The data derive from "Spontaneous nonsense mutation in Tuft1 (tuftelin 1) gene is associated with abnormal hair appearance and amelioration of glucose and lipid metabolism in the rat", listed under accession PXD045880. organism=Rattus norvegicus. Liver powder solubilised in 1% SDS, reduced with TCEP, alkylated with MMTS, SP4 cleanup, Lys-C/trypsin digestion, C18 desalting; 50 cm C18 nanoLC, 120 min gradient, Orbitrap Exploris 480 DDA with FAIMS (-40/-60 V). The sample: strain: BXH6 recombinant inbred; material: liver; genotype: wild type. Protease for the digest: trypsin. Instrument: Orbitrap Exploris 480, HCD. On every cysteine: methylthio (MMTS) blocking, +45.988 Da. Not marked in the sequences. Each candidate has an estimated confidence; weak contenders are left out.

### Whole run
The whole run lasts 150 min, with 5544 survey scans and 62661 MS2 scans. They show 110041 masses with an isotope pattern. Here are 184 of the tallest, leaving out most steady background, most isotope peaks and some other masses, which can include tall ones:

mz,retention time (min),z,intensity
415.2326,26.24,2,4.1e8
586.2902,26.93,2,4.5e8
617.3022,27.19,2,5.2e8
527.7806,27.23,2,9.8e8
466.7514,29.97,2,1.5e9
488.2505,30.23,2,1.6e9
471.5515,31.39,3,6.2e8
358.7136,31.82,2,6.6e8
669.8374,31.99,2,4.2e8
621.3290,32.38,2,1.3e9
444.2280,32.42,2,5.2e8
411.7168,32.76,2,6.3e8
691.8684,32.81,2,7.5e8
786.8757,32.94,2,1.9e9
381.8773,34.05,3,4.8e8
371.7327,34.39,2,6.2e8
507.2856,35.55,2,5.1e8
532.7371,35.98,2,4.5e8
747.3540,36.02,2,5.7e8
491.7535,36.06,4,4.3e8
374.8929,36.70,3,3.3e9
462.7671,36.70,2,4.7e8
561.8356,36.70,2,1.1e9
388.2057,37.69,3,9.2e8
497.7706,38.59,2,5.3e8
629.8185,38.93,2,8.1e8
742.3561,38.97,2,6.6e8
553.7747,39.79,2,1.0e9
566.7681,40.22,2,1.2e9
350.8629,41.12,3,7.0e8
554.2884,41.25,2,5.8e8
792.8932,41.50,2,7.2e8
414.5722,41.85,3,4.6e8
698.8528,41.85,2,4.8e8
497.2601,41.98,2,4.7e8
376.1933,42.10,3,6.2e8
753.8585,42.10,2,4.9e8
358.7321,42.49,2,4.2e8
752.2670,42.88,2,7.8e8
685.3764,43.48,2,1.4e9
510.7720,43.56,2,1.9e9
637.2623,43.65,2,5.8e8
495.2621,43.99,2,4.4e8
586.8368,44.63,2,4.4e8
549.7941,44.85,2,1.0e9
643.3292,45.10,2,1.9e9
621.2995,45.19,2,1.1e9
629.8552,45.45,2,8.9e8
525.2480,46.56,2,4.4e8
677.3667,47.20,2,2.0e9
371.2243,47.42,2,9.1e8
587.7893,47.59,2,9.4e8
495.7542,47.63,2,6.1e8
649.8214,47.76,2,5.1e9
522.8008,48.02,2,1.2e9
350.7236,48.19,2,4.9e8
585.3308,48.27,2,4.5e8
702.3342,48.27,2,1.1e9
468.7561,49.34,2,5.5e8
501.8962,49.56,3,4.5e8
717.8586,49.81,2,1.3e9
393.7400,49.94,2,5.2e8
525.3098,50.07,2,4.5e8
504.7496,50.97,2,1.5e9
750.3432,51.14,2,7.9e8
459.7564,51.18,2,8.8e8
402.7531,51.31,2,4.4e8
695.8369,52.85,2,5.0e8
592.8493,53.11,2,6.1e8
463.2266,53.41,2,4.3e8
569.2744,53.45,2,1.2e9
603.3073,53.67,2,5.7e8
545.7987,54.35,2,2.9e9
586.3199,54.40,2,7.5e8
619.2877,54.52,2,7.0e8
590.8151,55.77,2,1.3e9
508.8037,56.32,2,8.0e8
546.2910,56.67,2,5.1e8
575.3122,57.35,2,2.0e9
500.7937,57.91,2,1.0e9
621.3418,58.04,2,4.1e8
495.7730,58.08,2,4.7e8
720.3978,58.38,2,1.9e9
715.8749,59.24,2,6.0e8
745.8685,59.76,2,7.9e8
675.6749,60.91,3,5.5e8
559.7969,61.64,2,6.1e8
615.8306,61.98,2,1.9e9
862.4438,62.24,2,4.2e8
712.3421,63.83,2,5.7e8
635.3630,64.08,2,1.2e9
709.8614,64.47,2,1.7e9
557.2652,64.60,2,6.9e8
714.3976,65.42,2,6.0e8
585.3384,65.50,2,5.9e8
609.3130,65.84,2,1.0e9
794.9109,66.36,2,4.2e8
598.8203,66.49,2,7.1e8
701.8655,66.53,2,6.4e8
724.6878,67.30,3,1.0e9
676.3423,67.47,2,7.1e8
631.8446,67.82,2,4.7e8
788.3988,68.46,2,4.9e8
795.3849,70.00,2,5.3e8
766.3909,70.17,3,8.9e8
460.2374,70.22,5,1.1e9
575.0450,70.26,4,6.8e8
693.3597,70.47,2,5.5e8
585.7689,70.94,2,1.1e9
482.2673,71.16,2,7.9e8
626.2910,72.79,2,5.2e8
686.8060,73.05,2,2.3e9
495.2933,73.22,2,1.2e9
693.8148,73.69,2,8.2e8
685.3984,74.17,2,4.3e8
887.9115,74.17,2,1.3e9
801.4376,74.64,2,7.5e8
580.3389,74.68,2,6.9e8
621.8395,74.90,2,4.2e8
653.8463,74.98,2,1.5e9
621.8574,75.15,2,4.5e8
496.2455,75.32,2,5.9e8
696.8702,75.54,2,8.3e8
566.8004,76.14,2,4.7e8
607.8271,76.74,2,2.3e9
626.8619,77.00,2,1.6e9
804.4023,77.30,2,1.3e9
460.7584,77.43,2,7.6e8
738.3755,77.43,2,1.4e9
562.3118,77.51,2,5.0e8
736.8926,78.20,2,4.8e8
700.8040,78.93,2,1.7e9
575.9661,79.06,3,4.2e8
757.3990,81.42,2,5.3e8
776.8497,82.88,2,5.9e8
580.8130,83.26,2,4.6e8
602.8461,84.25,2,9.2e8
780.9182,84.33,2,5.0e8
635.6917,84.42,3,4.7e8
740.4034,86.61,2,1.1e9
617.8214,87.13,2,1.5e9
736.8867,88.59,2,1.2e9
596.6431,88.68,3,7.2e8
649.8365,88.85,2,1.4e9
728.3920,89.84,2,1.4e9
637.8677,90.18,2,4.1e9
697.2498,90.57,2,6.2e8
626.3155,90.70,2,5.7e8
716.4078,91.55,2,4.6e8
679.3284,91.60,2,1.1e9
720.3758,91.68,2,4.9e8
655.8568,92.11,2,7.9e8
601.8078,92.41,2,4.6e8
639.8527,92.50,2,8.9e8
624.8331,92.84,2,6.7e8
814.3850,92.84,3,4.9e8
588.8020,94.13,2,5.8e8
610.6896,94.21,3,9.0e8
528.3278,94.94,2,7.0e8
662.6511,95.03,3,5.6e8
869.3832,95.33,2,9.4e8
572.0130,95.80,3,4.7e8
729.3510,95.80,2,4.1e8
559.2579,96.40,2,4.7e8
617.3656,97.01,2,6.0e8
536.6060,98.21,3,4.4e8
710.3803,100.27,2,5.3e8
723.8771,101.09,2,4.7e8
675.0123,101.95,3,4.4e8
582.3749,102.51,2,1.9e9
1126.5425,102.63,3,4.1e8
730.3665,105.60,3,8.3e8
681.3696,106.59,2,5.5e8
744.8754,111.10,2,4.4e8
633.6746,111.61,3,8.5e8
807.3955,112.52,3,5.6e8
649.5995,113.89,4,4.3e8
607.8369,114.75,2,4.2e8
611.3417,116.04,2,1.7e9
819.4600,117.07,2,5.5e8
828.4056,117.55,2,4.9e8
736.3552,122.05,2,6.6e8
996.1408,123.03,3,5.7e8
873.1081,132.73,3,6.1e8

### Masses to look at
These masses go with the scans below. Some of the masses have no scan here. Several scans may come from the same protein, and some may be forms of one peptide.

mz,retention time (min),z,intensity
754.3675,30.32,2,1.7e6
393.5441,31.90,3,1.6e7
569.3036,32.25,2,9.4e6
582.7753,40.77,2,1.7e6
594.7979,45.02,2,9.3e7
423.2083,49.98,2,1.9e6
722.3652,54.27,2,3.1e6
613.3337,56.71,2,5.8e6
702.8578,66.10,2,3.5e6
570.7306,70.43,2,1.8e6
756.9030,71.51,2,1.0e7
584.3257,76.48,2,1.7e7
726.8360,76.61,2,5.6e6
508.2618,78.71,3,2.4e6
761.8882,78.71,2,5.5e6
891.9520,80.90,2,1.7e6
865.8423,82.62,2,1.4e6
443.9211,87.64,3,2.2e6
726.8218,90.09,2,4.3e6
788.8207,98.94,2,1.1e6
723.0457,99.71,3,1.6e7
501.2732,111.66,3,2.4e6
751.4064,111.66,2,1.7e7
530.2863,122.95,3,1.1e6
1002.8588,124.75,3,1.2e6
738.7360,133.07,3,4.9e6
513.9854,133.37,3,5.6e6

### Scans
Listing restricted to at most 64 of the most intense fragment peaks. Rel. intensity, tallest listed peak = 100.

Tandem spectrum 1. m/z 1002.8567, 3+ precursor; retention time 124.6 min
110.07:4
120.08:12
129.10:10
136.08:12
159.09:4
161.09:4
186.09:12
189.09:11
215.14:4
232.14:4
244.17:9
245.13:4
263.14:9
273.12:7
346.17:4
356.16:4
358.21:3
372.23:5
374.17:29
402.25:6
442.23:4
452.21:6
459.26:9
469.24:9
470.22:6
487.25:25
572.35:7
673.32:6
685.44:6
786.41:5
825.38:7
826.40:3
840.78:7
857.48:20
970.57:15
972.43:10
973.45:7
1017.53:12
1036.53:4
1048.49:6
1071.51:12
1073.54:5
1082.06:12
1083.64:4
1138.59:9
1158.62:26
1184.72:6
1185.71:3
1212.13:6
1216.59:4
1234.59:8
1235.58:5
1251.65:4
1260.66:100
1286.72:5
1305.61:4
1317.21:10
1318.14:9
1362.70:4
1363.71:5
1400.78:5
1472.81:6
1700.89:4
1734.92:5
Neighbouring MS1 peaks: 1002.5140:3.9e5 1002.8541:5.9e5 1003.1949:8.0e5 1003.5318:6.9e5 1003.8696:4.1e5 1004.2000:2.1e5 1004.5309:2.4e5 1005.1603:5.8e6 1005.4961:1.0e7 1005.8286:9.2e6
Peak assignments: 244.17 [y2 +PK], 372.23 [y3 +Q], 1158.62 [y11], 1286.72 [y12 +K], 1472.81 [y14 +SV], 1734.92 [y16 +FD], 1017.53 [y19(2+) +GEI], 1082.06 [y20(2+) +E], 1138.59 [y21(2+) +L], 1212.13 [y22(2+) +F], 1317.21 [y24(2+) +LP], 189.09 [b2 +TS], 374.17 [b4 +GQ], 487.25 [b5 +L], 1260.66 [b24(2+)], 129.10 [y1-H2O], 786.41 [y7-H2O], 1073.54 [y20-NH3(2+)], 356.16 [b4-H2O], 469.24 [b5-H2O], 470.22 [b5-NH3], 1251.65 [b24-H2O(2+)], 161.09 [a2], 346.17 [a4], 459.26 [a5], 186.09 [internal GQ], 245.13 [internal PF], 273.12 [internal SGQ], 358.21 [internal LPF], 673.32 [internal PFLEGE], 120.08 [immonium F]
Sequences that fit:
* TSGQLPFLEGEIFDSVKPGLSAFVDQPK | firm, 99%
Source protein: Ectonucleoside triphosphate diphosphohydrolase 5 (Entpd5, Q6P6S9)

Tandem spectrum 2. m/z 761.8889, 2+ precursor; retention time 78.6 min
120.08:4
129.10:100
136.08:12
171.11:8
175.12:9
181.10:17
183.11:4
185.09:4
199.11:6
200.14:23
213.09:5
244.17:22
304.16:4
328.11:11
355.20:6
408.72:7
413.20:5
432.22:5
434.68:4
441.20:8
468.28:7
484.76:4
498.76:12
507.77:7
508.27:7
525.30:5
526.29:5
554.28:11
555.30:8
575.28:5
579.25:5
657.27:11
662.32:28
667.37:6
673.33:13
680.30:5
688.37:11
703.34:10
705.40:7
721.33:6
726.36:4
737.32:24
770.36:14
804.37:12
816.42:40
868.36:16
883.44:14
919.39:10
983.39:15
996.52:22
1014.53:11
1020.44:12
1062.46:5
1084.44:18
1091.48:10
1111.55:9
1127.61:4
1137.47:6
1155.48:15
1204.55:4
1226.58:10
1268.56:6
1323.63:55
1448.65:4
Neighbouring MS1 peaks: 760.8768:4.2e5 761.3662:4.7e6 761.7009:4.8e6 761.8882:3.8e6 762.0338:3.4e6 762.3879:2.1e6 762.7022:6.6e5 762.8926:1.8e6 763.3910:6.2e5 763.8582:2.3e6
Peak assignments: 244.17 [y2 +PK], 508.27 [y4 +TY], 657.27 [y5 +C], 770.36 [y6 +I], 883.44 [y7 +L], 996.52 [y8 +L], 498.76 [y8(2+)], 1111.55 [y9 +D], 1226.58 [y10 +D], 1323.63 [y11 +P], 662.32 [y11(2+)], 726.36 [y12(2+) +K], 200.14 [b2 +AK], 129.10 [y1-H2O], 183.11 [b2-NH3], 328.11 [internal PDD], 441.20 [internal PDDL], 554.28 [internal PDDLL], 667.37 [internal PDDLLI], 136.08 [immonium Y]
Sequences that fit:
* AKPDDLLICTYPK | firm, 99%
Source protein: Sulfotransferase 1C2A (Sult1c2a, Q9WUW9) (or a close relative)
Further peaks fit a co-eluting peptide: IPSAVGYQPTLATDMGTM(+15.99)QER/3 at m/z 761.37, with 175.12 [y1], 304.16 [y2], 432.22 [y3], 468.28 [b5], 525.30 [b6], 579.25 [y4], 680.30 [y5], 688.37 [b7], 737.32 [y6], 816.42 [b8], 868.36 [y7], 983.39 [y8], 1014.53 [b10], 1084.44 [y9], 1127.61 [b11], 1155.48 [y10], 1268.56 [y11]

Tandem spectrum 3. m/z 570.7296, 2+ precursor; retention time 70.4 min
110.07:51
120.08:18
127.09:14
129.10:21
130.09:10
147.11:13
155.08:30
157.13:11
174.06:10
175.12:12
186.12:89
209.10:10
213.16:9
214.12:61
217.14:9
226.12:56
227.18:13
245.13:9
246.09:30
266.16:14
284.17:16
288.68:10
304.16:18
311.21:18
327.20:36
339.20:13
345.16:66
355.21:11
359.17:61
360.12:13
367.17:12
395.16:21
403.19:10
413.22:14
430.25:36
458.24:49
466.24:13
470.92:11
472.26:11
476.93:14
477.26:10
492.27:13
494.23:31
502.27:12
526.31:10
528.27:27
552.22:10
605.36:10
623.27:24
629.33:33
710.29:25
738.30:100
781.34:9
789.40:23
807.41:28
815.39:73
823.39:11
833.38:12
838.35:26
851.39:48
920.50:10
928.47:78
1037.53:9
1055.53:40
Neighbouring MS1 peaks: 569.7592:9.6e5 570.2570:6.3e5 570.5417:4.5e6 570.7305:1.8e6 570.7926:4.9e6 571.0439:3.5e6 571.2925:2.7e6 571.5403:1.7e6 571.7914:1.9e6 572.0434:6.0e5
Peak assignments: 175.12 [y1 +R], 552.22 [y4 +ECV], 623.27 [y5 +A], 710.29 [y6 +S], 781.34 [y7 +A], 838.35 [y8 +G], 174.06 [b1 +(+42.01)-M], 360.12 [b3 +EG]
Sequences that fit:
* (+42.01)-MEGASAECVR | good, 90%
Source protein: Serine dehydratase-like (Sdsl, A0A6N3IN21)

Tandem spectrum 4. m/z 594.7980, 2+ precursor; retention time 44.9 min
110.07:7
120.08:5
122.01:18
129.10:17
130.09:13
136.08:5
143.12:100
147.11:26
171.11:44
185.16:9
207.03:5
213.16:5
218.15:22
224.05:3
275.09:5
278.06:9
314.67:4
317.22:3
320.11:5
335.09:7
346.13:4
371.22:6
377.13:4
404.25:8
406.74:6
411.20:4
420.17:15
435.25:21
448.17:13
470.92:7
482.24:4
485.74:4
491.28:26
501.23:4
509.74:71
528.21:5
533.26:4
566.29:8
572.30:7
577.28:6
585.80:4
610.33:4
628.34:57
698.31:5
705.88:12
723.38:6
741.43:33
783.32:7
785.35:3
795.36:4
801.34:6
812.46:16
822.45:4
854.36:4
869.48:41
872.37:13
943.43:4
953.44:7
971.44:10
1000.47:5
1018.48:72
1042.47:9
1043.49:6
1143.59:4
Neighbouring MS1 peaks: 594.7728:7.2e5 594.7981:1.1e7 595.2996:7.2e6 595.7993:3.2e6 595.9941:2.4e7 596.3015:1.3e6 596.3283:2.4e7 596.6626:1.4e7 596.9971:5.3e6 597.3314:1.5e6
Peak assignments: 147.11 [y1 +K], 218.15 [y2 +A], 317.22 [y3 +V], 404.25 [y4 +S], 491.28 [y5 +S], 628.34 [y6 +H], 314.67 [y6(2+)], 741.43 [y7 +I], 371.22 [y7(2+)], 812.46 [y8 +A], 406.74 [y8(2+)], 869.48 [y9 +G], 435.25 [y9(2+)], 1018.48 [y10 +C], 509.74 [y10(2+)], 566.29 [y11(2+) +L], 171.11 [b2 +GL], 320.11 [b3 +C], 377.13 [b4 +G], 448.17 [b5 +A], 698.31 [b7 +IH], 785.35 [b8 +S], 872.37 [b9 +S], 971.44 [b10 +V], 1042.47 [b11 +A], 129.10 [y1-H2O], 130.09 [y1-NH3], 610.33 [y6-H2O], 1000.47 [y10-H2O], 501.23 [y10-NH3(2+)], 854.36 [b9-H2O], 953.44 [b10-H2O], 143.12 [a2], 420.17 [a5], 585.80 [p-H2O(2+)], 207.03 [internal CG], 278.06 [internal CGA], 411.20 [internal HSSV], 110.07 [immonium H]
Sequences that fit:
* GLCGAIHSSVAK | firm, 99%
Source protein: ATP synthase F(1) complex subunit gamma, mitochondrial (Atp5f1c, P35435)

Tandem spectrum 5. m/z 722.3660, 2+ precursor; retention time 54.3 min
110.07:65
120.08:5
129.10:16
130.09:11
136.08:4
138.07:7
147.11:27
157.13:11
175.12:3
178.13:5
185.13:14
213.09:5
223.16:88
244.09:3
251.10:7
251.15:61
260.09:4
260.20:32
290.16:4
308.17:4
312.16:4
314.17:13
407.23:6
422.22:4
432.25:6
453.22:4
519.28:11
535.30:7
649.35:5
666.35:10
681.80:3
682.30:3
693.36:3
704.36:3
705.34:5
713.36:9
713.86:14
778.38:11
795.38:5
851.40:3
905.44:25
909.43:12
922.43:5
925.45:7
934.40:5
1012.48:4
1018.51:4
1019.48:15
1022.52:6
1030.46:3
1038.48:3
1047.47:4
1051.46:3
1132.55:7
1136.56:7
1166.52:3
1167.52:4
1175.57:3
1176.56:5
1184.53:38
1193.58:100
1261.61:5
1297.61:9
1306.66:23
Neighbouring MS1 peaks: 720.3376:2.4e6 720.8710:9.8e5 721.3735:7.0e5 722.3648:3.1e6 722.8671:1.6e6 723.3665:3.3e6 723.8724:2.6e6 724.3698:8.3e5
Peak assignments: 147.11 [y1 +K], 260.20 [y2 +L], 432.25 [y4 +GD], 519.28 [y5 +S], 666.35 [y6 +F], 795.38 [y7 +E], 909.43 [y8 +N], 1022.52 [y9 +L], 1136.56 [y10 +N], 1193.58 [y11 +G], 1306.66 [y12 +I], 251.15 [b2 +HI], 308.17 [b3 +G], 422.22 [b4 +N], 535.30 [b5 +L], 649.35 [b6 +N], 778.38 [b7 +E], 925.45 [b8 +F], 1012.48 [b9 +S], 1184.53 [b11 +GD], 1297.61 [b12 +L], 129.10 [y1-H2O], 130.09 [y1-NH3], 1175.57 [y11-H2O], 1176.56 [y11-NH3], 290.16 [b3-H2O], 1166.52 [b11-H2O], 1167.52 [b11-NH3], 223.16 [a2], 713.36 [p-H2O(2+)], 713.86 [p-NH3(2+)], 244.09 [internal NE], 260.09 [internal SGD], 110.07 [immonium H], 120.08 [immonium F]
Sequences that fit:
* HIGNLNEFSGDLK | firm, 99%
Source protein: Transferrin receptor protein 2 (Tfr2, B2GUY2)

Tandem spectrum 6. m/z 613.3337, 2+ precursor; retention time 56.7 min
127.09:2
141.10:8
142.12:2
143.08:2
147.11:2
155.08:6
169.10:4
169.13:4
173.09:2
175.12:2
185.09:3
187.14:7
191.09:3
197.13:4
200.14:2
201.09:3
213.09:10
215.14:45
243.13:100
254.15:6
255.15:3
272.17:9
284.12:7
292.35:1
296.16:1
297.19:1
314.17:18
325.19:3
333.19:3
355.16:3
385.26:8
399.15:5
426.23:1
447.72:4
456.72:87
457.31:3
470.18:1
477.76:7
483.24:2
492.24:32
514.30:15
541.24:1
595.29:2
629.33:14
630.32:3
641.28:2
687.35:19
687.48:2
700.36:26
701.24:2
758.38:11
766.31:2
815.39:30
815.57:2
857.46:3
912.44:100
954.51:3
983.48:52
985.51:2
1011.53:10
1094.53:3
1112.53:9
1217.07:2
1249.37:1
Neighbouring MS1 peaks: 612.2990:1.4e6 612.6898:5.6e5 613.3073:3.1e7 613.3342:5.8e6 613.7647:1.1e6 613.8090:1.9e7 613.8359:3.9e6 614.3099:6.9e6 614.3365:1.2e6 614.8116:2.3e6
Peak assignments: 147.11 [y1 +K], 333.19 [y2 +W], 687.35 [y5 +PQE], 758.38 [y6 +A], 857.46 [y7 +V], 954.51 [y8 +P], 477.76 [y8(2+)], 1011.53 [y9 +G], 215.14 [b2 +LT], 197.13 [b2-H2O], 254.15 [b3-H2O], 187.14 [a2]
Sequences that fit:
* LTGPVAPQEWK | firm, 99%
Source protein: Transferrin receptor protein 2 (Tfr2, B2GUY2)
Further peaks fit a co-eluting peptide: LEAPDADELPR/2 at m/z 613.31, with 175.12 [y1], 243.13 [b2], 272.17 [y2], 314.17 [b3], 385.26 [y3], 514.30 [y4], 629.33 [y5], 700.36 [y6], 815.39 [y7], 912.44 [y8], 983.48 [y9], 1112.53 [y10]

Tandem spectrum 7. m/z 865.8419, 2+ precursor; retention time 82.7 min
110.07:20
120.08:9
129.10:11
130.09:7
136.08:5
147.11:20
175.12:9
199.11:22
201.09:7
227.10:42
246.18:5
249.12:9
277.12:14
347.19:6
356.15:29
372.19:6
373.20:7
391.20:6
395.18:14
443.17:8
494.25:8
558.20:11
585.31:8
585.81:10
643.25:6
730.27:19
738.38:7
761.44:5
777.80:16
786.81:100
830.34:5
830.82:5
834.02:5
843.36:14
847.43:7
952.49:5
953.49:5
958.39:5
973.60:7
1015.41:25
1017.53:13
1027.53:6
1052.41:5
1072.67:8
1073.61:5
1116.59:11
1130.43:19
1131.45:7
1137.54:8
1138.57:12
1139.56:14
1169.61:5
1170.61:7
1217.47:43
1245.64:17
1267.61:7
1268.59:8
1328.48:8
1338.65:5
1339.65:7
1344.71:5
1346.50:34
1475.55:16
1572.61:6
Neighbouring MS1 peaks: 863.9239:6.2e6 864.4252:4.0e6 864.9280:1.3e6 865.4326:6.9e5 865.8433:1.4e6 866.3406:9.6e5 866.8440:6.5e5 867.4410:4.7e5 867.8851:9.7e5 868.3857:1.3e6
Peak assignments: 147.11 [y1 +K], 246.18 [y2 +V], 395.18 [y3 +C], 494.25 [y4 +V], 643.25 [y5 +C], 730.27 [y6 +S], 843.36 [y7 +L], 958.39 [y8 +D], 1015.41 [y9 +G], 1130.43 [y10 +D], 1217.47 [y11 +S], 1346.50 [y12 +E], 1475.55 [y13 +E], 1572.61 [y14 +P], 786.81 [y14(2+)], 129.10 [y1-H2O], 130.09 [y1-NH3], 1328.48 [y12-H2O], 777.80 [y14-H2O(2+)], 199.11 [internal PE-CO], 227.10 [internal PE], 356.15 [internal PEE], 558.20 [internal PEESD]
Sequences that fit:
* ASPEESDGDLSCVCVK | firm, 99%
Source protein: Platelet factor 4 (Pf4, P06765)

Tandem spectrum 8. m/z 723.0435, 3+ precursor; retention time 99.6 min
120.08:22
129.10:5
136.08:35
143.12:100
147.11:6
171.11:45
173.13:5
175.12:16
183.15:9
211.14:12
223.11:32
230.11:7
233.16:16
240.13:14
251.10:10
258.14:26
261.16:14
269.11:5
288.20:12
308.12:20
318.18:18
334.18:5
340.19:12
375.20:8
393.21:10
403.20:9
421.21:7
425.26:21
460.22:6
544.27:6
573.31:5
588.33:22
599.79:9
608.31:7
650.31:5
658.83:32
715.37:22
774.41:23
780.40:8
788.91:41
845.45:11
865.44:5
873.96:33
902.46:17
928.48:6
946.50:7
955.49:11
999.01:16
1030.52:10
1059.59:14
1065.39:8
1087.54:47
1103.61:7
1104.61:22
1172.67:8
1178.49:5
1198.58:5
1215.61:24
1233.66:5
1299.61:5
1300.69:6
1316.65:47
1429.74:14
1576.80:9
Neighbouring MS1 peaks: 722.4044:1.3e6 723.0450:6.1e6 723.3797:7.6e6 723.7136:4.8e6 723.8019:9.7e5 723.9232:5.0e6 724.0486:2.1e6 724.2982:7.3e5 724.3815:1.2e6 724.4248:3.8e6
Peak assignments: 175.12 [y1 +R], 288.20 [y2 +L], 425.26 [y3 +H], 588.33 [y4 +Y], 774.41 [y5 +W], 902.46 [y6 +Q], 1030.52 [y7 +Q], 1087.54 [y8 +G], 544.27 [y8(2+)], 1215.61 [y9 +Q], 608.31 [y9(2+)], 1316.65 [y10 +T], 658.83 [y10(2+)], 1429.74 [y11 +I], 715.37 [y11(2+)], 1576.80 [y12 +F], 788.91 [y12(2+)], 845.45 [y13(2+) +I], 873.96 [y14(2+) +G], 955.49 [y15(2+) +Y], 999.01 [y16(2+) +S], 171.11 [b2 +GL], 258.14 [b3 +S], 421.21 [b4 +Y], 1198.58 [y9-NH3], 599.79 [y9-NH3(2+)], 1299.61 [y10-NH3], 650.31 [y10-NH3(2+)], 780.40 [y12-NH3(2+)], 865.44 [y14-NH3(2+)], 240.13 [b3-H2O], 403.20 [b4-H2O], 460.22 [b5-H2O], 573.31 [b6-H2O], 143.12 [a2], 393.21 [a4], 223.11 [internal SY-CO], 230.11 [internal TQ], 233.16 [internal IF-CO], 251.10 [internal SY], 261.16 [internal IF], 308.12 [internal SYG], 318.18 [internal GIF], 334.18 [internal YGI], 120.08 [immonium F], 136.08 [immonium Y]
Sequences that fit:
* GLSYGIFITQGQQWYHLR | firm, 99%
Source protein: Sterol 26-hydroxylase, mitochondrial (Cyp27a1, P17178)

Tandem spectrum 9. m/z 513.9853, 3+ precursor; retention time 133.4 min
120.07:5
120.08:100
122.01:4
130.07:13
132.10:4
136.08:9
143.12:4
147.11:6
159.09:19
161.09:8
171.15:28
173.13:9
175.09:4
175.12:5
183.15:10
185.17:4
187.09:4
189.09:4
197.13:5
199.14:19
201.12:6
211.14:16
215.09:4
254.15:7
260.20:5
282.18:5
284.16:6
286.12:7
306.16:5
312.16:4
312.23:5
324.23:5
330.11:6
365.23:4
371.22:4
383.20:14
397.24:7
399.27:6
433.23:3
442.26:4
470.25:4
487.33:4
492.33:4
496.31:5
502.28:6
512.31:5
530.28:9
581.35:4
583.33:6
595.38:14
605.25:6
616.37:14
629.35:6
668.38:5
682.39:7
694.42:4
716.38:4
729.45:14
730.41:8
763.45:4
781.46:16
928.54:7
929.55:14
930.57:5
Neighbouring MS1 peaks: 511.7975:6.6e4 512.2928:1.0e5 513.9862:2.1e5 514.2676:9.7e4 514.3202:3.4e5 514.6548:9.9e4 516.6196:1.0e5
Peak assignments: 147.11 [y1 +K], 260.20 [y2 +L], 487.33 [y4 +NI], 616.37 [y5 +E], 729.45 [y6 +I], 365.23 [y6(2+)], 189.09 [b2 +TS], 512.31 [b5 +PLL], 161.09 [a2]
Sequences that fit:
* TSPLLVSLIENILK | good, 90%
Source protein: Transferrin receptor protein 2 (Tfr2, B2GUY2)

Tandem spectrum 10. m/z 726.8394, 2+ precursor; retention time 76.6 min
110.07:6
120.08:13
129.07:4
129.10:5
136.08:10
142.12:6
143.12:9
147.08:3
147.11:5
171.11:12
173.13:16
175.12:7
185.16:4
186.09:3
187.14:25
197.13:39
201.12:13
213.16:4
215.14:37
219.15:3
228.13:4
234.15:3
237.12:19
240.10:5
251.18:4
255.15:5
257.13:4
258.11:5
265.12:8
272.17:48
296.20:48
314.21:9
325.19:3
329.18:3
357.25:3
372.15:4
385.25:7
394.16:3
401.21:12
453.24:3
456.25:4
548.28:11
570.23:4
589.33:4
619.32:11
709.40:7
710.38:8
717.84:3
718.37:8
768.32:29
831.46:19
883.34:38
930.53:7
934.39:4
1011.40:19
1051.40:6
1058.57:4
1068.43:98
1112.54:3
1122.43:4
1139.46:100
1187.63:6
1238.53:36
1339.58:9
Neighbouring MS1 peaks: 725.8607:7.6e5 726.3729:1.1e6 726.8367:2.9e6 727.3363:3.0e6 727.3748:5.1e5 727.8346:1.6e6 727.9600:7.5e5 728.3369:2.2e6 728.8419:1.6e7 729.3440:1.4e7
Peak assignments: 175.12 [y1 +R], 272.17 [y2 +P], 401.21 [y3 +E], 548.28 [y4 +F], 619.32 [y5 +A], 768.32 [y6 +C], 883.34 [y7 +D], 1011.40 [y8 +Q], 1068.43 [y9 +G], 1139.46 [y10 +A], 1238.53 [y11 +V], 1339.58 [y12 +T], 215.14 [b2 +IT], 314.21 [b3 +V], 385.25 [b4 +A], 255.15 [y2-NH3], 1051.40 [y9-NH3], 1122.43 [y10-NH3], 197.13 [b2-H2O], 296.20 [b3-H2O], 187.14 [a2], 357.25 [a4], 129.07 [internal AG], 143.12 [internal VA-CO], 171.11 [internal VA], 173.13 [internal TV-CO], 186.09 [internal GQ], 201.12 [internal TV], 228.13 [internal VAG], 257.13 [internal AGQ], 329.18 [internal TVAG], 372.15 [internal AGQD], 120.08 [immonium F]
Sequences that fit:
* ITVAGQDCAFEPR | firm, 99%
Source protein: Plexin-B2 (Plxnb2, A6K7K6)

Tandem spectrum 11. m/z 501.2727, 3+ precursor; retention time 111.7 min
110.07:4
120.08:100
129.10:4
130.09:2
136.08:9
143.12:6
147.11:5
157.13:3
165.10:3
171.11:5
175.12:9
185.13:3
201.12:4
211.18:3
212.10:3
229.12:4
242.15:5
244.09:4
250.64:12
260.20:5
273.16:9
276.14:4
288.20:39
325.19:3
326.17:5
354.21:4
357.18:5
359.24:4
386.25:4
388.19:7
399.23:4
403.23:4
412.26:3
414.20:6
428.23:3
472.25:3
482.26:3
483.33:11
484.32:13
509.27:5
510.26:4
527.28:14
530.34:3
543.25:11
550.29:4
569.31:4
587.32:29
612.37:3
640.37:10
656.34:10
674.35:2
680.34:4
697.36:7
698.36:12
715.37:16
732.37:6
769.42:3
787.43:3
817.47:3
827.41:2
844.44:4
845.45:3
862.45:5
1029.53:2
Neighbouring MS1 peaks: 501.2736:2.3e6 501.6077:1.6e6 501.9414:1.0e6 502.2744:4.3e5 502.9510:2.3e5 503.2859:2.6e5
Peak assignments: 175.12 [y1 +R], 288.20 [y2 +L], 403.23 [y3 +D], 250.64 [y4(2+) +P], 587.32 [y5 +S], 715.37 [y6 +Q], 862.45 [y7 +F], 171.11 [b2 +LG], 412.26 [b4 +LQ], 527.28 [b5 +D], 640.37 [b6 +L], 787.43 [b7 +F], 569.31 [y5-H2O], 697.36 [y6-H2O], 698.36 [y6-NH3], 844.44 [y7-H2O], 509.27 [b5-H2O], 510.26 [b5-NH3], 769.42 [b7-H2O], 143.12 [a2], 612.37 [a6], 201.12 [internal DL-CO], 229.12 [internal DL], 242.15 [internal LQ], 244.09 [internal QD], 276.14 [internal FQ], 326.17 [internal PDL], 357.18 [internal LQD], 414.20 [internal GLQD], 120.08 [immonium F]
Sequences that fit:
* LGLQDLFQSPDLR | firm, 99%
Source protein: Serpin family F member 2 (Serpinf2, A0A8I6AQI7)

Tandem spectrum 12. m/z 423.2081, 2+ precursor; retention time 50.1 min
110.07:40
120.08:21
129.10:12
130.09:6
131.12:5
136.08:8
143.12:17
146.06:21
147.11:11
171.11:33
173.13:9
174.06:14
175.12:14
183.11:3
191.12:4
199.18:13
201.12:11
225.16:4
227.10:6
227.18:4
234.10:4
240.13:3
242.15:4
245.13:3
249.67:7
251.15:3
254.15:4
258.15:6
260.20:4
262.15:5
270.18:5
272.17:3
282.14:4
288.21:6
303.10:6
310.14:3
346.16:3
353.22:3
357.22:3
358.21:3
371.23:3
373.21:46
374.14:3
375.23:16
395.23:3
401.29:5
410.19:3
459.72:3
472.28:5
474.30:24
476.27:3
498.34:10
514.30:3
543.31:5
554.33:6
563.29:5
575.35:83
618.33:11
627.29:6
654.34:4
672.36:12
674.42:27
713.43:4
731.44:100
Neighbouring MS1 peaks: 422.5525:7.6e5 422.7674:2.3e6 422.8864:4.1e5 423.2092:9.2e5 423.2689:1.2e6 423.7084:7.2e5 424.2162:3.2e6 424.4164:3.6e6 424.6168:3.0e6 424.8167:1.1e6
Peak assignments: 147.11 [y1 +K], 373.21 [y3 +PE], 472.28 [y4 +V], 543.31 [y5 +A], 672.36 [y6 +E], 174.06 [b1 +(+42.01)-M], 303.10 [b2 +E], 374.14 [b3 +A], 129.10 [y1-H2O], 130.09 [y1-NH3], 258.15 [y2-H2O], 654.34 [y6-H2O], 146.06 [a1]
Sequences that fit:
* (+42.01)-MEAVPEK | firm, 99%
Source protein: Large ribosomal subunit protein uL30 (Rpl7, P05426)

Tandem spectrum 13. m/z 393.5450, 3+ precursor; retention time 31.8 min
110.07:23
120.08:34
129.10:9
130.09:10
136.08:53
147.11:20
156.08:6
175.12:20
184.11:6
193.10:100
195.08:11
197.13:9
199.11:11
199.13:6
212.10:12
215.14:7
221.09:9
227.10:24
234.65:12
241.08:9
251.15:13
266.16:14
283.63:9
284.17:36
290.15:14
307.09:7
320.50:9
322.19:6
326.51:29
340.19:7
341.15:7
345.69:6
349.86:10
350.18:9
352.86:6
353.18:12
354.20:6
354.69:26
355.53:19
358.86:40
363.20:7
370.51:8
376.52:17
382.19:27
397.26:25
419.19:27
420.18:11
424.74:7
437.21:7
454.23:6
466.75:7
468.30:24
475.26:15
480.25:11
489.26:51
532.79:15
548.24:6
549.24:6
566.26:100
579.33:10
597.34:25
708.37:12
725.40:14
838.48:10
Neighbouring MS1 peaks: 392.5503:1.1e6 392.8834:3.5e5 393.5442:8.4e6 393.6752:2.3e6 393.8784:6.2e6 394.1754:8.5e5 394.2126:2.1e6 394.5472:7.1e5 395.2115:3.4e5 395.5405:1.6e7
Peak assignments: 147.11 [y1 +K], 284.17 [y2 +H], 397.26 [y3 +L], 199.13 [y3(2+)], 468.30 [y4 +A], 234.65 [y4(2+)], 597.34 [y5 +E], 725.40 [y6 +Q], 363.20 [y6(2+)], 838.48 [y7 +I], 532.79 [y9(2+) +PE], 355.53 [y9(3+)], 212.10 [b2 +NP], 341.15 [b3 +E], 454.23 [b4 +I], 129.10 [y1-H2O], 130.09 [y1-NH3], 266.16 [y2-H2O], 579.33 [y5-H2O], 708.37 [y6-NH3], 354.20 [y6-H2O(2+)], 354.69 [y6-NH3(2+)], 475.26 [y8-H2O(2+)], 195.08 [b2-NH3], 437.21 [b4-NH3], 184.11 [a2], 322.19 [internal ALH], 340.19 [internal PEI], 110.07 [immonium H]
Sequences that fit:
* NPEIQEALHK | firm, 99%
Source protein: Sterol 26-hydroxylase, mitochondrial (Cyp27a1, P17178)

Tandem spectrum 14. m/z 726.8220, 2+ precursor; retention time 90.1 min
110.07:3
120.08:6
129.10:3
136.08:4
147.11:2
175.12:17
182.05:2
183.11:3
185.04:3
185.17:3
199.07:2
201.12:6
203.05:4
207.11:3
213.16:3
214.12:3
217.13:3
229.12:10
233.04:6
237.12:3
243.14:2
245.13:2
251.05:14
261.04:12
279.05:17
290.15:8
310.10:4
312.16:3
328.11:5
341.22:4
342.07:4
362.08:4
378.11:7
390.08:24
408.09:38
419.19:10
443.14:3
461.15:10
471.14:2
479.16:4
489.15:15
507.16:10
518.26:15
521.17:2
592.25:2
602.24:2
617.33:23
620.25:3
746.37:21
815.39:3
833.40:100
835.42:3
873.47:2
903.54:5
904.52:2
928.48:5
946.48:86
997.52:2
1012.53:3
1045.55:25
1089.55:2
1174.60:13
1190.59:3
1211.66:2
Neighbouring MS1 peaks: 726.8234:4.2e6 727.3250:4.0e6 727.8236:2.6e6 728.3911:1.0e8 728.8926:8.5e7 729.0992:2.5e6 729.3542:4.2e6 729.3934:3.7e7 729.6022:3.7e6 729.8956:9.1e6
Peak assignments: 175.12 [y1 +R], 290.15 [y2 +D], 419.19 [y3 +E], 518.26 [y4 +V], 617.33 [y5 +V], 746.37 [y6 +E], 833.40 [y7 +S], 946.48 [y8 +L], 1045.55 [y9 +V], 1174.60 [y10 +E], 279.05 [b2 +EC], 408.09 [b3 +E], 507.16 [b4 +V], 620.25 [b5 +L], 815.39 [y7-H2O], 928.48 [y8-H2O], 261.04 [b2-H2O], 390.08 [b3-H2O], 489.15 [b4-H2O], 602.24 [b5-H2O], 251.05 [a2], 479.16 [a4], 592.25 [a5], 183.11 [internal LS-H2O], 185.17 [internal VL-CO], 201.12 [internal LS], 213.16 [internal VL], 229.12 [internal EV], 378.11 [internal CEV]
Sequences that fit:
* ECEVLSEVVEDR | firm, 99%
Source protein: Serine dehydratase-like (Sdsl, A0A6N3IN21)

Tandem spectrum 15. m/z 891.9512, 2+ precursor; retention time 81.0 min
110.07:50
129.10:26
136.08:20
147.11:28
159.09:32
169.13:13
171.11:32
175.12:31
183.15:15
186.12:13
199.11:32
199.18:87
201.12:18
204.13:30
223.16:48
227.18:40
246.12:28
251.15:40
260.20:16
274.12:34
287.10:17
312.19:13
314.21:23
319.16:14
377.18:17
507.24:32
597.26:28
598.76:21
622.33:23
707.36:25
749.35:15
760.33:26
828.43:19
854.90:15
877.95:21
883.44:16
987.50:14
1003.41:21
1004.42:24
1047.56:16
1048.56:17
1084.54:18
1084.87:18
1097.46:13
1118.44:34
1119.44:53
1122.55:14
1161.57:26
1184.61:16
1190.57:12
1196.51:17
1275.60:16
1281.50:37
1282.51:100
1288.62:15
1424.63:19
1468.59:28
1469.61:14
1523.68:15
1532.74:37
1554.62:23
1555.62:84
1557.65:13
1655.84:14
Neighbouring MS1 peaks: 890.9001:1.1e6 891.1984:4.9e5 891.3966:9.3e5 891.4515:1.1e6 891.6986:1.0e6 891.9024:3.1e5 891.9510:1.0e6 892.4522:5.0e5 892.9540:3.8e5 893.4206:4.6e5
Peak assignments: 147.11 [y1 +K], 260.20 [y2 +I], 1161.57 [y10], 1275.60 [y11 +N], 1532.74 [y14 +GSI], 251.15 [b2 +HI], 622.33 [b6], 1097.46 [b10], 1196.51 [b11 +V], 598.76 [b11(2+)], 1424.63 [b13 +VE], 1523.68 [b14 +V], 129.10 [y1-H2O], 223.16 [a2], 883.44 [p-NH3(2+)], 110.07 [immonium H]
Sequences that fit:
* HIGSINPNCDVVEVIK | firm, 99%
Source protein: [Pyruvate dehydrogenase (acetyl-transferring)] kinase isozyme 1, mitochondrial (Pdk1, Q63065)

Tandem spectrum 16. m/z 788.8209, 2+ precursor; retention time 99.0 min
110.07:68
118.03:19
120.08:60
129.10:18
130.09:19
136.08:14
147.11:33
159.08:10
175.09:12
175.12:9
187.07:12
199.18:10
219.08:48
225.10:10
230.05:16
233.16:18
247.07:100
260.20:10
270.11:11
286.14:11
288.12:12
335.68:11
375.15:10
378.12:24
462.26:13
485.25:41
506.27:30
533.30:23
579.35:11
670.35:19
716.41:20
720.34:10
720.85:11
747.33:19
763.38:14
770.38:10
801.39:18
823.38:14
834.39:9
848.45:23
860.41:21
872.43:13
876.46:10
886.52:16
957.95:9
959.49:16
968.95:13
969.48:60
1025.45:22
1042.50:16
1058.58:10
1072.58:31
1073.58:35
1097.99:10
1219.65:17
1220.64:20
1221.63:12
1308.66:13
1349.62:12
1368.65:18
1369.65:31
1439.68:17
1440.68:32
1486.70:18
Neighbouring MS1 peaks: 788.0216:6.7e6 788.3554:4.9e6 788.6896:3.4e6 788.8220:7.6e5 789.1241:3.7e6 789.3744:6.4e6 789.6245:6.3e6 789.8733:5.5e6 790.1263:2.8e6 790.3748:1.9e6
Peak assignments: 175.12 [y1 +R], 506.27 [y4 +PAY], 763.38 [y7 +AAD], 876.46 [y8 +L], 1025.45 [y9 +C], 136.08 [immonium Y]
Sequences that fit:
* SDCSLCLAADPAYR | good, 90%
Source protein: Plexin-B2 (Plxnb2, A6K7K6)

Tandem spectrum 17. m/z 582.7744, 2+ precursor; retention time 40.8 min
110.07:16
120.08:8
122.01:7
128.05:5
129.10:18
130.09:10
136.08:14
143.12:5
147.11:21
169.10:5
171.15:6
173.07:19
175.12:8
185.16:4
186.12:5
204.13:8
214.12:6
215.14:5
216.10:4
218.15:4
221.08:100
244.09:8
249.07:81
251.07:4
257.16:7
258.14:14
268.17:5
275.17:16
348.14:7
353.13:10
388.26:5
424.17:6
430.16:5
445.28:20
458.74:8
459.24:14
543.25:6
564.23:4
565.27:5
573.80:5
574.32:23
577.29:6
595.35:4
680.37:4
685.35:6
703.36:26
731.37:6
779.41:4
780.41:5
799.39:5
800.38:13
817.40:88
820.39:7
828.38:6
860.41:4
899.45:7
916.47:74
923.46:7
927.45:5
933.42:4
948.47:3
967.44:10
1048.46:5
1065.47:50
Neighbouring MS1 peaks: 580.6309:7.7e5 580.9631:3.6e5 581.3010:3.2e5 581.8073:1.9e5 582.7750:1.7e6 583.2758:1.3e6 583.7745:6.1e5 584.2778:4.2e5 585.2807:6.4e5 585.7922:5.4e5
Peak assignments: 147.11 [y1 +K], 275.17 [y2 +Q], 388.26 [y3 +I], 445.28 [y4 +G], 574.32 [y5 +E], 703.36 [y6 +E], 817.40 [y7 +N], 916.47 [y8 +V], 458.74 [y8(2+)], 1065.47 [y9 +C], 249.07 [b2 +VC], 348.14 [b3 +V], 129.10 [y1-H2O], 130.09 [y1-NH3], 257.16 [y2-H2O], 258.14 [y2-NH3], 685.35 [y6-H2O], 799.39 [y7-H2O], 800.38 [y7-NH3], 899.45 [y8-NH3], 221.08 [a2], 186.12 [internal VN-CO], 214.12 [internal VN], 216.10 [internal NE-CO], 244.09 [internal NE], 430.16 [internal NEEG]
Sequences that fit:
* VCVNEEGIQK | firm, 99%
Source protein: Dihydroxyacetone phosphate acyltransferase (Gnpat, Q9ES71)

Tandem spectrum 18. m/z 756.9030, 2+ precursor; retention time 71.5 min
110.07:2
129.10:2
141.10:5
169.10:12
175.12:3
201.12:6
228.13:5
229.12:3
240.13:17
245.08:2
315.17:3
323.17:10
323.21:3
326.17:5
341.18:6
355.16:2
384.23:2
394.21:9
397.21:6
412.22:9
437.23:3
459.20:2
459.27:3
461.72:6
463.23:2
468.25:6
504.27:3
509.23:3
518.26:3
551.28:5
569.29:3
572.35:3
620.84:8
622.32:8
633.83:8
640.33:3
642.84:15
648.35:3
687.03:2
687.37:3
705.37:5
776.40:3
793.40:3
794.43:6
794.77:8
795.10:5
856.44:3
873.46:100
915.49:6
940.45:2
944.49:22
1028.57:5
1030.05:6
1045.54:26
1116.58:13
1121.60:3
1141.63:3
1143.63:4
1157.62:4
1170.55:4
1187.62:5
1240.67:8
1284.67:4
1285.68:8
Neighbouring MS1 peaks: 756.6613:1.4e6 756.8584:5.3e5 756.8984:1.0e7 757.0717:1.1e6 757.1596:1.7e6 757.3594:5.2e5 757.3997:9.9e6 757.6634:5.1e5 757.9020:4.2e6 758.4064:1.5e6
Peak assignments: 175.12 [y1 +R], 648.35 [y6], 705.37 [y7 +G], 776.40 [y8 +A], 873.46 [y9 +P], 437.23 [y9(2+)], 944.49 [y10 +A], 1045.54 [y11 +T], 1116.58 [y12 +A], 1187.62 [y13 +A], 1284.67 [y14 +P], 642.84 [y14(2+)], 229.12 [b2 +DL], 326.17 [b3 +P], 397.21 [b4 +A], 468.25 [b5 +A], 569.29 [b6 +T], 640.33 [b7 +A], 463.23 [y4-NH3], 633.83 [y14-H2O(2+)], 622.32 [b7-H2O], 201.12 [a2], 141.10 [internal PA-CO], 169.10 [internal PA], 240.13 [internal PAA], 315.17 [internal AATA], 341.18 [internal PAAT], 394.21 [internal PAGPA], 412.22 [internal PAATA]
Sequences that fit:
* DLPAATAPAGPASFAR | good, 90%
Source protein: 6-phosphogluconolactonase (Pgls, P85971)

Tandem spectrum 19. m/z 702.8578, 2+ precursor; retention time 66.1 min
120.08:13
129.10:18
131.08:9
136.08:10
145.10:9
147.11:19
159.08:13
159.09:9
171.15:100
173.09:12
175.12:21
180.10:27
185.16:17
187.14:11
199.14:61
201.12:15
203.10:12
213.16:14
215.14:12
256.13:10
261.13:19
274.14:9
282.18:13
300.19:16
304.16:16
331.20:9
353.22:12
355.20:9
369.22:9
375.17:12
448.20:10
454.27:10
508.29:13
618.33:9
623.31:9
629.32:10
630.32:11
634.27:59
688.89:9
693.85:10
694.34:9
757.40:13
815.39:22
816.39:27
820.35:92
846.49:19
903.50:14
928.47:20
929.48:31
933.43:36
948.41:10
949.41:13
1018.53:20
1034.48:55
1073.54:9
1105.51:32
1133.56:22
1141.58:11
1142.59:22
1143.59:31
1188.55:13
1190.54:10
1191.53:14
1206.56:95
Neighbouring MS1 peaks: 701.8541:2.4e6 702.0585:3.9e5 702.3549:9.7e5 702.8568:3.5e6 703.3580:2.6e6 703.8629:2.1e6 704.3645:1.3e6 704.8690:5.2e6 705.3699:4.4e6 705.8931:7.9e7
Peak assignments: 147.11 [y1 +K], 634.27 [y6], 820.35 [y7 +W], 933.43 [y8 +L], 1034.48 [y9 +T], 1105.51 [y10 +A], 1206.56 [y11 +T], 199.14 [b2 +VV], 300.19 [b3 +T], 129.10 [y1-H2O], 1188.55 [y11-H2O], 282.18 [b3-H2O], 353.22 [b4-H2O], 454.27 [b5-H2O], 171.15 [a2], 693.85 [p-H2O(2+)], 694.34 [p-NH3(2+)], 145.10 [internal TA-CO], 173.09 [internal TA], 187.14 [internal TL-CO], 201.12 [internal VT], 215.14 [internal TL], 256.13 [internal TAT-H2O], 274.14 [internal TAT], 159.09 [immonium W]
Sequences that fit:
* VVTATLWGEDADK | firm, 99%
Source protein: Replication protein A subunit (Rpa1, Q7TP21)
Further peaks fit a co-eluting peptide: IM(+15.99)NVIGEPIDER/2 at m/z 701.36, with 175.12 [y1], 261.13 [b2], 304.16 [y2], 375.17 [b3], 629.32 [y5], 815.39 [y7], 928.47 [y8], 1141.58 [y10]

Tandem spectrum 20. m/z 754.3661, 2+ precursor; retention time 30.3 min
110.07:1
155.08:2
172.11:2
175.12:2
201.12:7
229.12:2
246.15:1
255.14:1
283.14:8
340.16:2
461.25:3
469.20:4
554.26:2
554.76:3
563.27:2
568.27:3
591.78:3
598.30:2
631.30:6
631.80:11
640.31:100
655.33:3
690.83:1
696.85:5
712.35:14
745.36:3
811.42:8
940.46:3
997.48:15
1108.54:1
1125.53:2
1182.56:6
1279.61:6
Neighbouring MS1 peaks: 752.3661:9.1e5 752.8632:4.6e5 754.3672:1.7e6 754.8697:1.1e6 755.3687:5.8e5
Peak assignments: 175.12 [y1 +R], 246.15 [y2 +A], 461.25 [y4 +SQ], 598.30 [y5 +H], 655.33 [y6 +G], 712.35 [y7 +G], 811.42 [y8 +V], 940.46 [y9 +E], 997.48 [y10 +G], 1125.53 [y11 +Q], 563.27 [y11(2+)], 1182.56 [y12 +G], 591.78 [y12(2+)], 1279.61 [y13 +P], 640.31 [y13(2+)], 696.85 [y14(2+) +L], 229.12 [b2 +DL], 568.27 [b6], 554.26 [y11-H2O(2+)], 554.76 [y11-NH3(2+)], 631.30 [y13-H2O(2+)], 201.12 [a2], 745.36 [p-H2O(2+)], 155.08 [internal PG], 283.14 [internal PGQ], 340.16 [internal PGQG], 469.20 [internal PGQGE], 110.07 [immonium H]
Sequences that fit:
* DLPGQGEVGGHSQAR | firm, 99%
Source protein: Tankyrase 1 binding protein 1 (Tnks1bp1, D3ZF26)

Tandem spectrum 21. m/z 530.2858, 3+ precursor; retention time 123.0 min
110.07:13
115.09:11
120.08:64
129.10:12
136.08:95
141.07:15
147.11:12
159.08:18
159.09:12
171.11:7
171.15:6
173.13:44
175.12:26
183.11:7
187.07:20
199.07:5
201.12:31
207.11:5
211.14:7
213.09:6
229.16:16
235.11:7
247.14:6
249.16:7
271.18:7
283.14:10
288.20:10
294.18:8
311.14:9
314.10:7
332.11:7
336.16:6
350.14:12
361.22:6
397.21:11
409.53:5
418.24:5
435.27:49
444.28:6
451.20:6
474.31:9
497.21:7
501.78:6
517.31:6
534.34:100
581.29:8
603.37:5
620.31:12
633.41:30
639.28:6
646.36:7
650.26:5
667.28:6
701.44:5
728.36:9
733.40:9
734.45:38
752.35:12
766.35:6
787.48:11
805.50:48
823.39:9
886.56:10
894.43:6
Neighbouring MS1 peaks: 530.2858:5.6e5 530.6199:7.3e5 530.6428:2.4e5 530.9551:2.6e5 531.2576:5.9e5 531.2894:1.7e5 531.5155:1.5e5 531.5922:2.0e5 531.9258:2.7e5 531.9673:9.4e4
Peak assignments: 175.12 [y1 +R], 288.20 [y2 +L], 435.27 [y3 +F], 534.34 [y4 +V], 633.41 [y5 +V], 734.45 [y6 +T], 805.50 [y7 +A], 187.07 [b2 +AD], 350.14 [b3 +Y], 497.21 [b4 +F], 271.18 [y2-NH3], 418.24 [y3-NH3], 517.31 [y4-NH3], 787.48 [y7-H2O], 886.56 [y8-H2O], 667.28 [b6-H2O], 766.35 [b7-H2O], 159.08 [a2], 171.11 [internal VA], 173.13 [internal TV-CO], 183.11 [internal TV-H2O], 201.12 [internal TV], 247.14 [internal VF], 283.14 [internal YF-CO], 311.14 [internal YF], 336.16 [internal FST], 120.08 [immonium F], 136.08 [immonium Y]
Sequences that fit:
* ADYFSTVATVVFLR | firm, 99%
Source protein: Replication protein A subunit (Rpa1, Q7TP21)

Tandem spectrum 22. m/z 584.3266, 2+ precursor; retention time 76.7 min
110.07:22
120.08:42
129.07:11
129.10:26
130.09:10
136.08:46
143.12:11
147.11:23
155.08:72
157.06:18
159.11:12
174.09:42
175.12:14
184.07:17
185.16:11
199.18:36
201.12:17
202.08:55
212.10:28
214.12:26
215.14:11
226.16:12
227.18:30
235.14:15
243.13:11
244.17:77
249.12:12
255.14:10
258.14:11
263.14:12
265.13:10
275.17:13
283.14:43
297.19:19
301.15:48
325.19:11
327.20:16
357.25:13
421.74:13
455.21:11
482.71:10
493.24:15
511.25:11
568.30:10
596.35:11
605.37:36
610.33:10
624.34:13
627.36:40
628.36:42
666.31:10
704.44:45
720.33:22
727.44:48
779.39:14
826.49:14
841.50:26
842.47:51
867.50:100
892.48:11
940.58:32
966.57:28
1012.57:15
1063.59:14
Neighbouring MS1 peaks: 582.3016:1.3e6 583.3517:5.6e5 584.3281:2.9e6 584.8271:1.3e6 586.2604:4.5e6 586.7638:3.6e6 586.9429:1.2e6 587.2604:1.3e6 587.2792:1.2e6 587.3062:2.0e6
Peak assignments: 147.11 [y1 +K], 244.17 [y2 +P], 357.25 [y3 +L], 605.37 [y5 +TF], 704.44 [y6 +V], 867.50 [y7 +Y], 966.57 [y8 +V], 202.08 [b2 +NS], 301.15 [b3 +V], 129.10 [y1-H2O], 130.09 [y1-NH3], 226.16 [y2-H2O], 184.07 [b2-H2O], 283.14 [b3-H2O], 174.09 [a2], 511.25 [internal YVTF], 120.08 [immonium F], 136.08 [immonium Y]
Sequences that fit:
* NSVYVTFLPK | firm, 99%
Source protein: Sterol 26-hydroxylase, mitochondrial (Cyp27a1, P17178)

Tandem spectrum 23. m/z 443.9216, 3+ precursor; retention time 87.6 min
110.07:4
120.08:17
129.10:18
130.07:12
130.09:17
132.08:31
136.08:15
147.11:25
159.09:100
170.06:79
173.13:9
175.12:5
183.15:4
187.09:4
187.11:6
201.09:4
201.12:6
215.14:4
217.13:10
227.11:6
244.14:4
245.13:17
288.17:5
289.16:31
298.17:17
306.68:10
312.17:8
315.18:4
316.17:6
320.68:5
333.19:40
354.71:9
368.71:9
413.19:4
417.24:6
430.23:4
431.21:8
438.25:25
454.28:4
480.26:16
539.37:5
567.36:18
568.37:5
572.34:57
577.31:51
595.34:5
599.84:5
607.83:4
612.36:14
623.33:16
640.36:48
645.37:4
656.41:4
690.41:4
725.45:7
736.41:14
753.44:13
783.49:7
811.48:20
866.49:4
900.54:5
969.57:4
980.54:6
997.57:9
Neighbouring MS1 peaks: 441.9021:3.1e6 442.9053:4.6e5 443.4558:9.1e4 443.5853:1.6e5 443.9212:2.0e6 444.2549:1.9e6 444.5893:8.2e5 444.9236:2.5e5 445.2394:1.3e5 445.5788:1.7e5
Peak assignments: 147.11 [y1 +K], 333.19 [y2 +W], 480.26 [y3 +F], 577.31 [y4 +P], 289.16 [y4(2+)], 900.54 [y7 +PLL], 572.34 [y9(2+) +SR], 640.36 [b5], 320.68 [b5(2+)], 753.44 [b6 +L], 997.57 [b8 +PF], 129.10 [y1-H2O], 130.09 [y1-NH3], 315.18 [y2-H2O], 316.17 [y2-NH3], 413.19 [b3-NH3], 623.33 [b5-NH3], 312.17 [b5-NH3(2+)], 736.41 [b6-NH3], 368.71 [b6-NH3(2+)], 417.24 [b7-NH3(2+)], 980.54 [b8-NH3], 612.36 [a5], 725.45 [a6], 438.25 [p-NH3(3+)], 217.13 [internal PF-CO], 244.14 [internal SR], 245.13 [internal PF], 431.21 [internal PFW], 454.28 [internal SRPL], 120.08 [immonium F], 159.09 [immonium W]
Sequences that fit:
* WSRPLLPFWK | firm, 99%
Source protein: Sterol 26-hydroxylase, mitochondrial (Cyp27a1, P17178)

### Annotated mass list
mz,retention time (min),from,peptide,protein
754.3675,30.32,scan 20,DLPGQGEVGGHSQAR,Tnks1bp1
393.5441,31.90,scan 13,NPEIQEALHK,Cyp27a1
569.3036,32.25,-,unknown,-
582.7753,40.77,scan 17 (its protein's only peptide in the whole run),VCVNEEGIQK,Gnpat (rests on one peptide)
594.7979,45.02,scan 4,GLCGAIHSSVAK,Atp5f1c
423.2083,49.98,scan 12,(+42.01)-MEAVPEK,Rpl7
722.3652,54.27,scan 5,HIGNLNEFSGDLK,Tfr2
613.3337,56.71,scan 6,LTGPVAPQEWK,Tfr2
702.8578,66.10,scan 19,VVTATLWGEDADK,Rpa1
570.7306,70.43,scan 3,(+42.01)-MEGASAECVR,Sdsl
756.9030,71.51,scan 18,DLPAATAPAGPASFAR,Pgls
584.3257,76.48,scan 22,NSVYVTFLPK,Cyp27a1
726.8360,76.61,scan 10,ITVAGQDCAFEPR,Plxnb2
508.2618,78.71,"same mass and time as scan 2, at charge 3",AKPDDLLICTYPK,Sult1c2a (or a close relative)
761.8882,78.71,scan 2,AKPDDLLICTYPK,Sult1c2a (or a close relative)
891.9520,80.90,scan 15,HIGSINPNCDVVEVIK,Pdk1
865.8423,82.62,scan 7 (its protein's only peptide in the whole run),ASPEESDGDLSCVCVK,Pf4 (rests on one peptide)
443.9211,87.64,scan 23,WSRPLLPFWK,Cyp27a1
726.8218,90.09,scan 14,ECEVLSEVVEDR,Sdsl
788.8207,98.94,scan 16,SDCSLCLAADPAYR,Plxnb2
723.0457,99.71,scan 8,GLSYGIFITQGQQWYHLR,Cyp27a1
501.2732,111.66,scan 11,LGLQDLFQSPDLR,Serpinf2
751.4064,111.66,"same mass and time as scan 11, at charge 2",LGLQDLFQSPDLR,Serpinf2
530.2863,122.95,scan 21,ADYFSTVATVVFLR,Rpa1
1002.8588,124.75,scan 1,TSGQLPFLEGEIFDSVKPGLSAFVDQPK,Entpd5
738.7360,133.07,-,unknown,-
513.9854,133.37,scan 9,TSPLLVSLIENILK,Tfr2

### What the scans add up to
- Scans 3 and 14: 2 peptides of Serine dehydratase-like (Sdsl, A0A6N3IN21). These scans cover residues 1-10 and 244-255 of its 329 residues.
- Scans 5, 6 and 9: 3 peptides of Transferrin receptor protein 2 (Tfr2, B2GUY2). These scans cover residues 366-376, 516-529 and 648-660 of its 798 residues.
- Scans 8, 13, 22 and 23: 4 peptides of Sterol 26-hydroxylase, mitochondrial (Cyp27a1, P17178). These scans cover residues 143-160, 252-271 and 356-365 of its 533 residues.
- Scans 10 and 16: 2 peptides of Plexin-B2 (Plxnb2, A6K7K6). These scans cover residues 767-780 and 841-853 of its 1841 residues.
- Scans 19 and 21: 2 peptides of Replication protein A subunit (Rpa1, Q7TP21). These scans cover residues 342-354 and 517-530 of its 680 residues.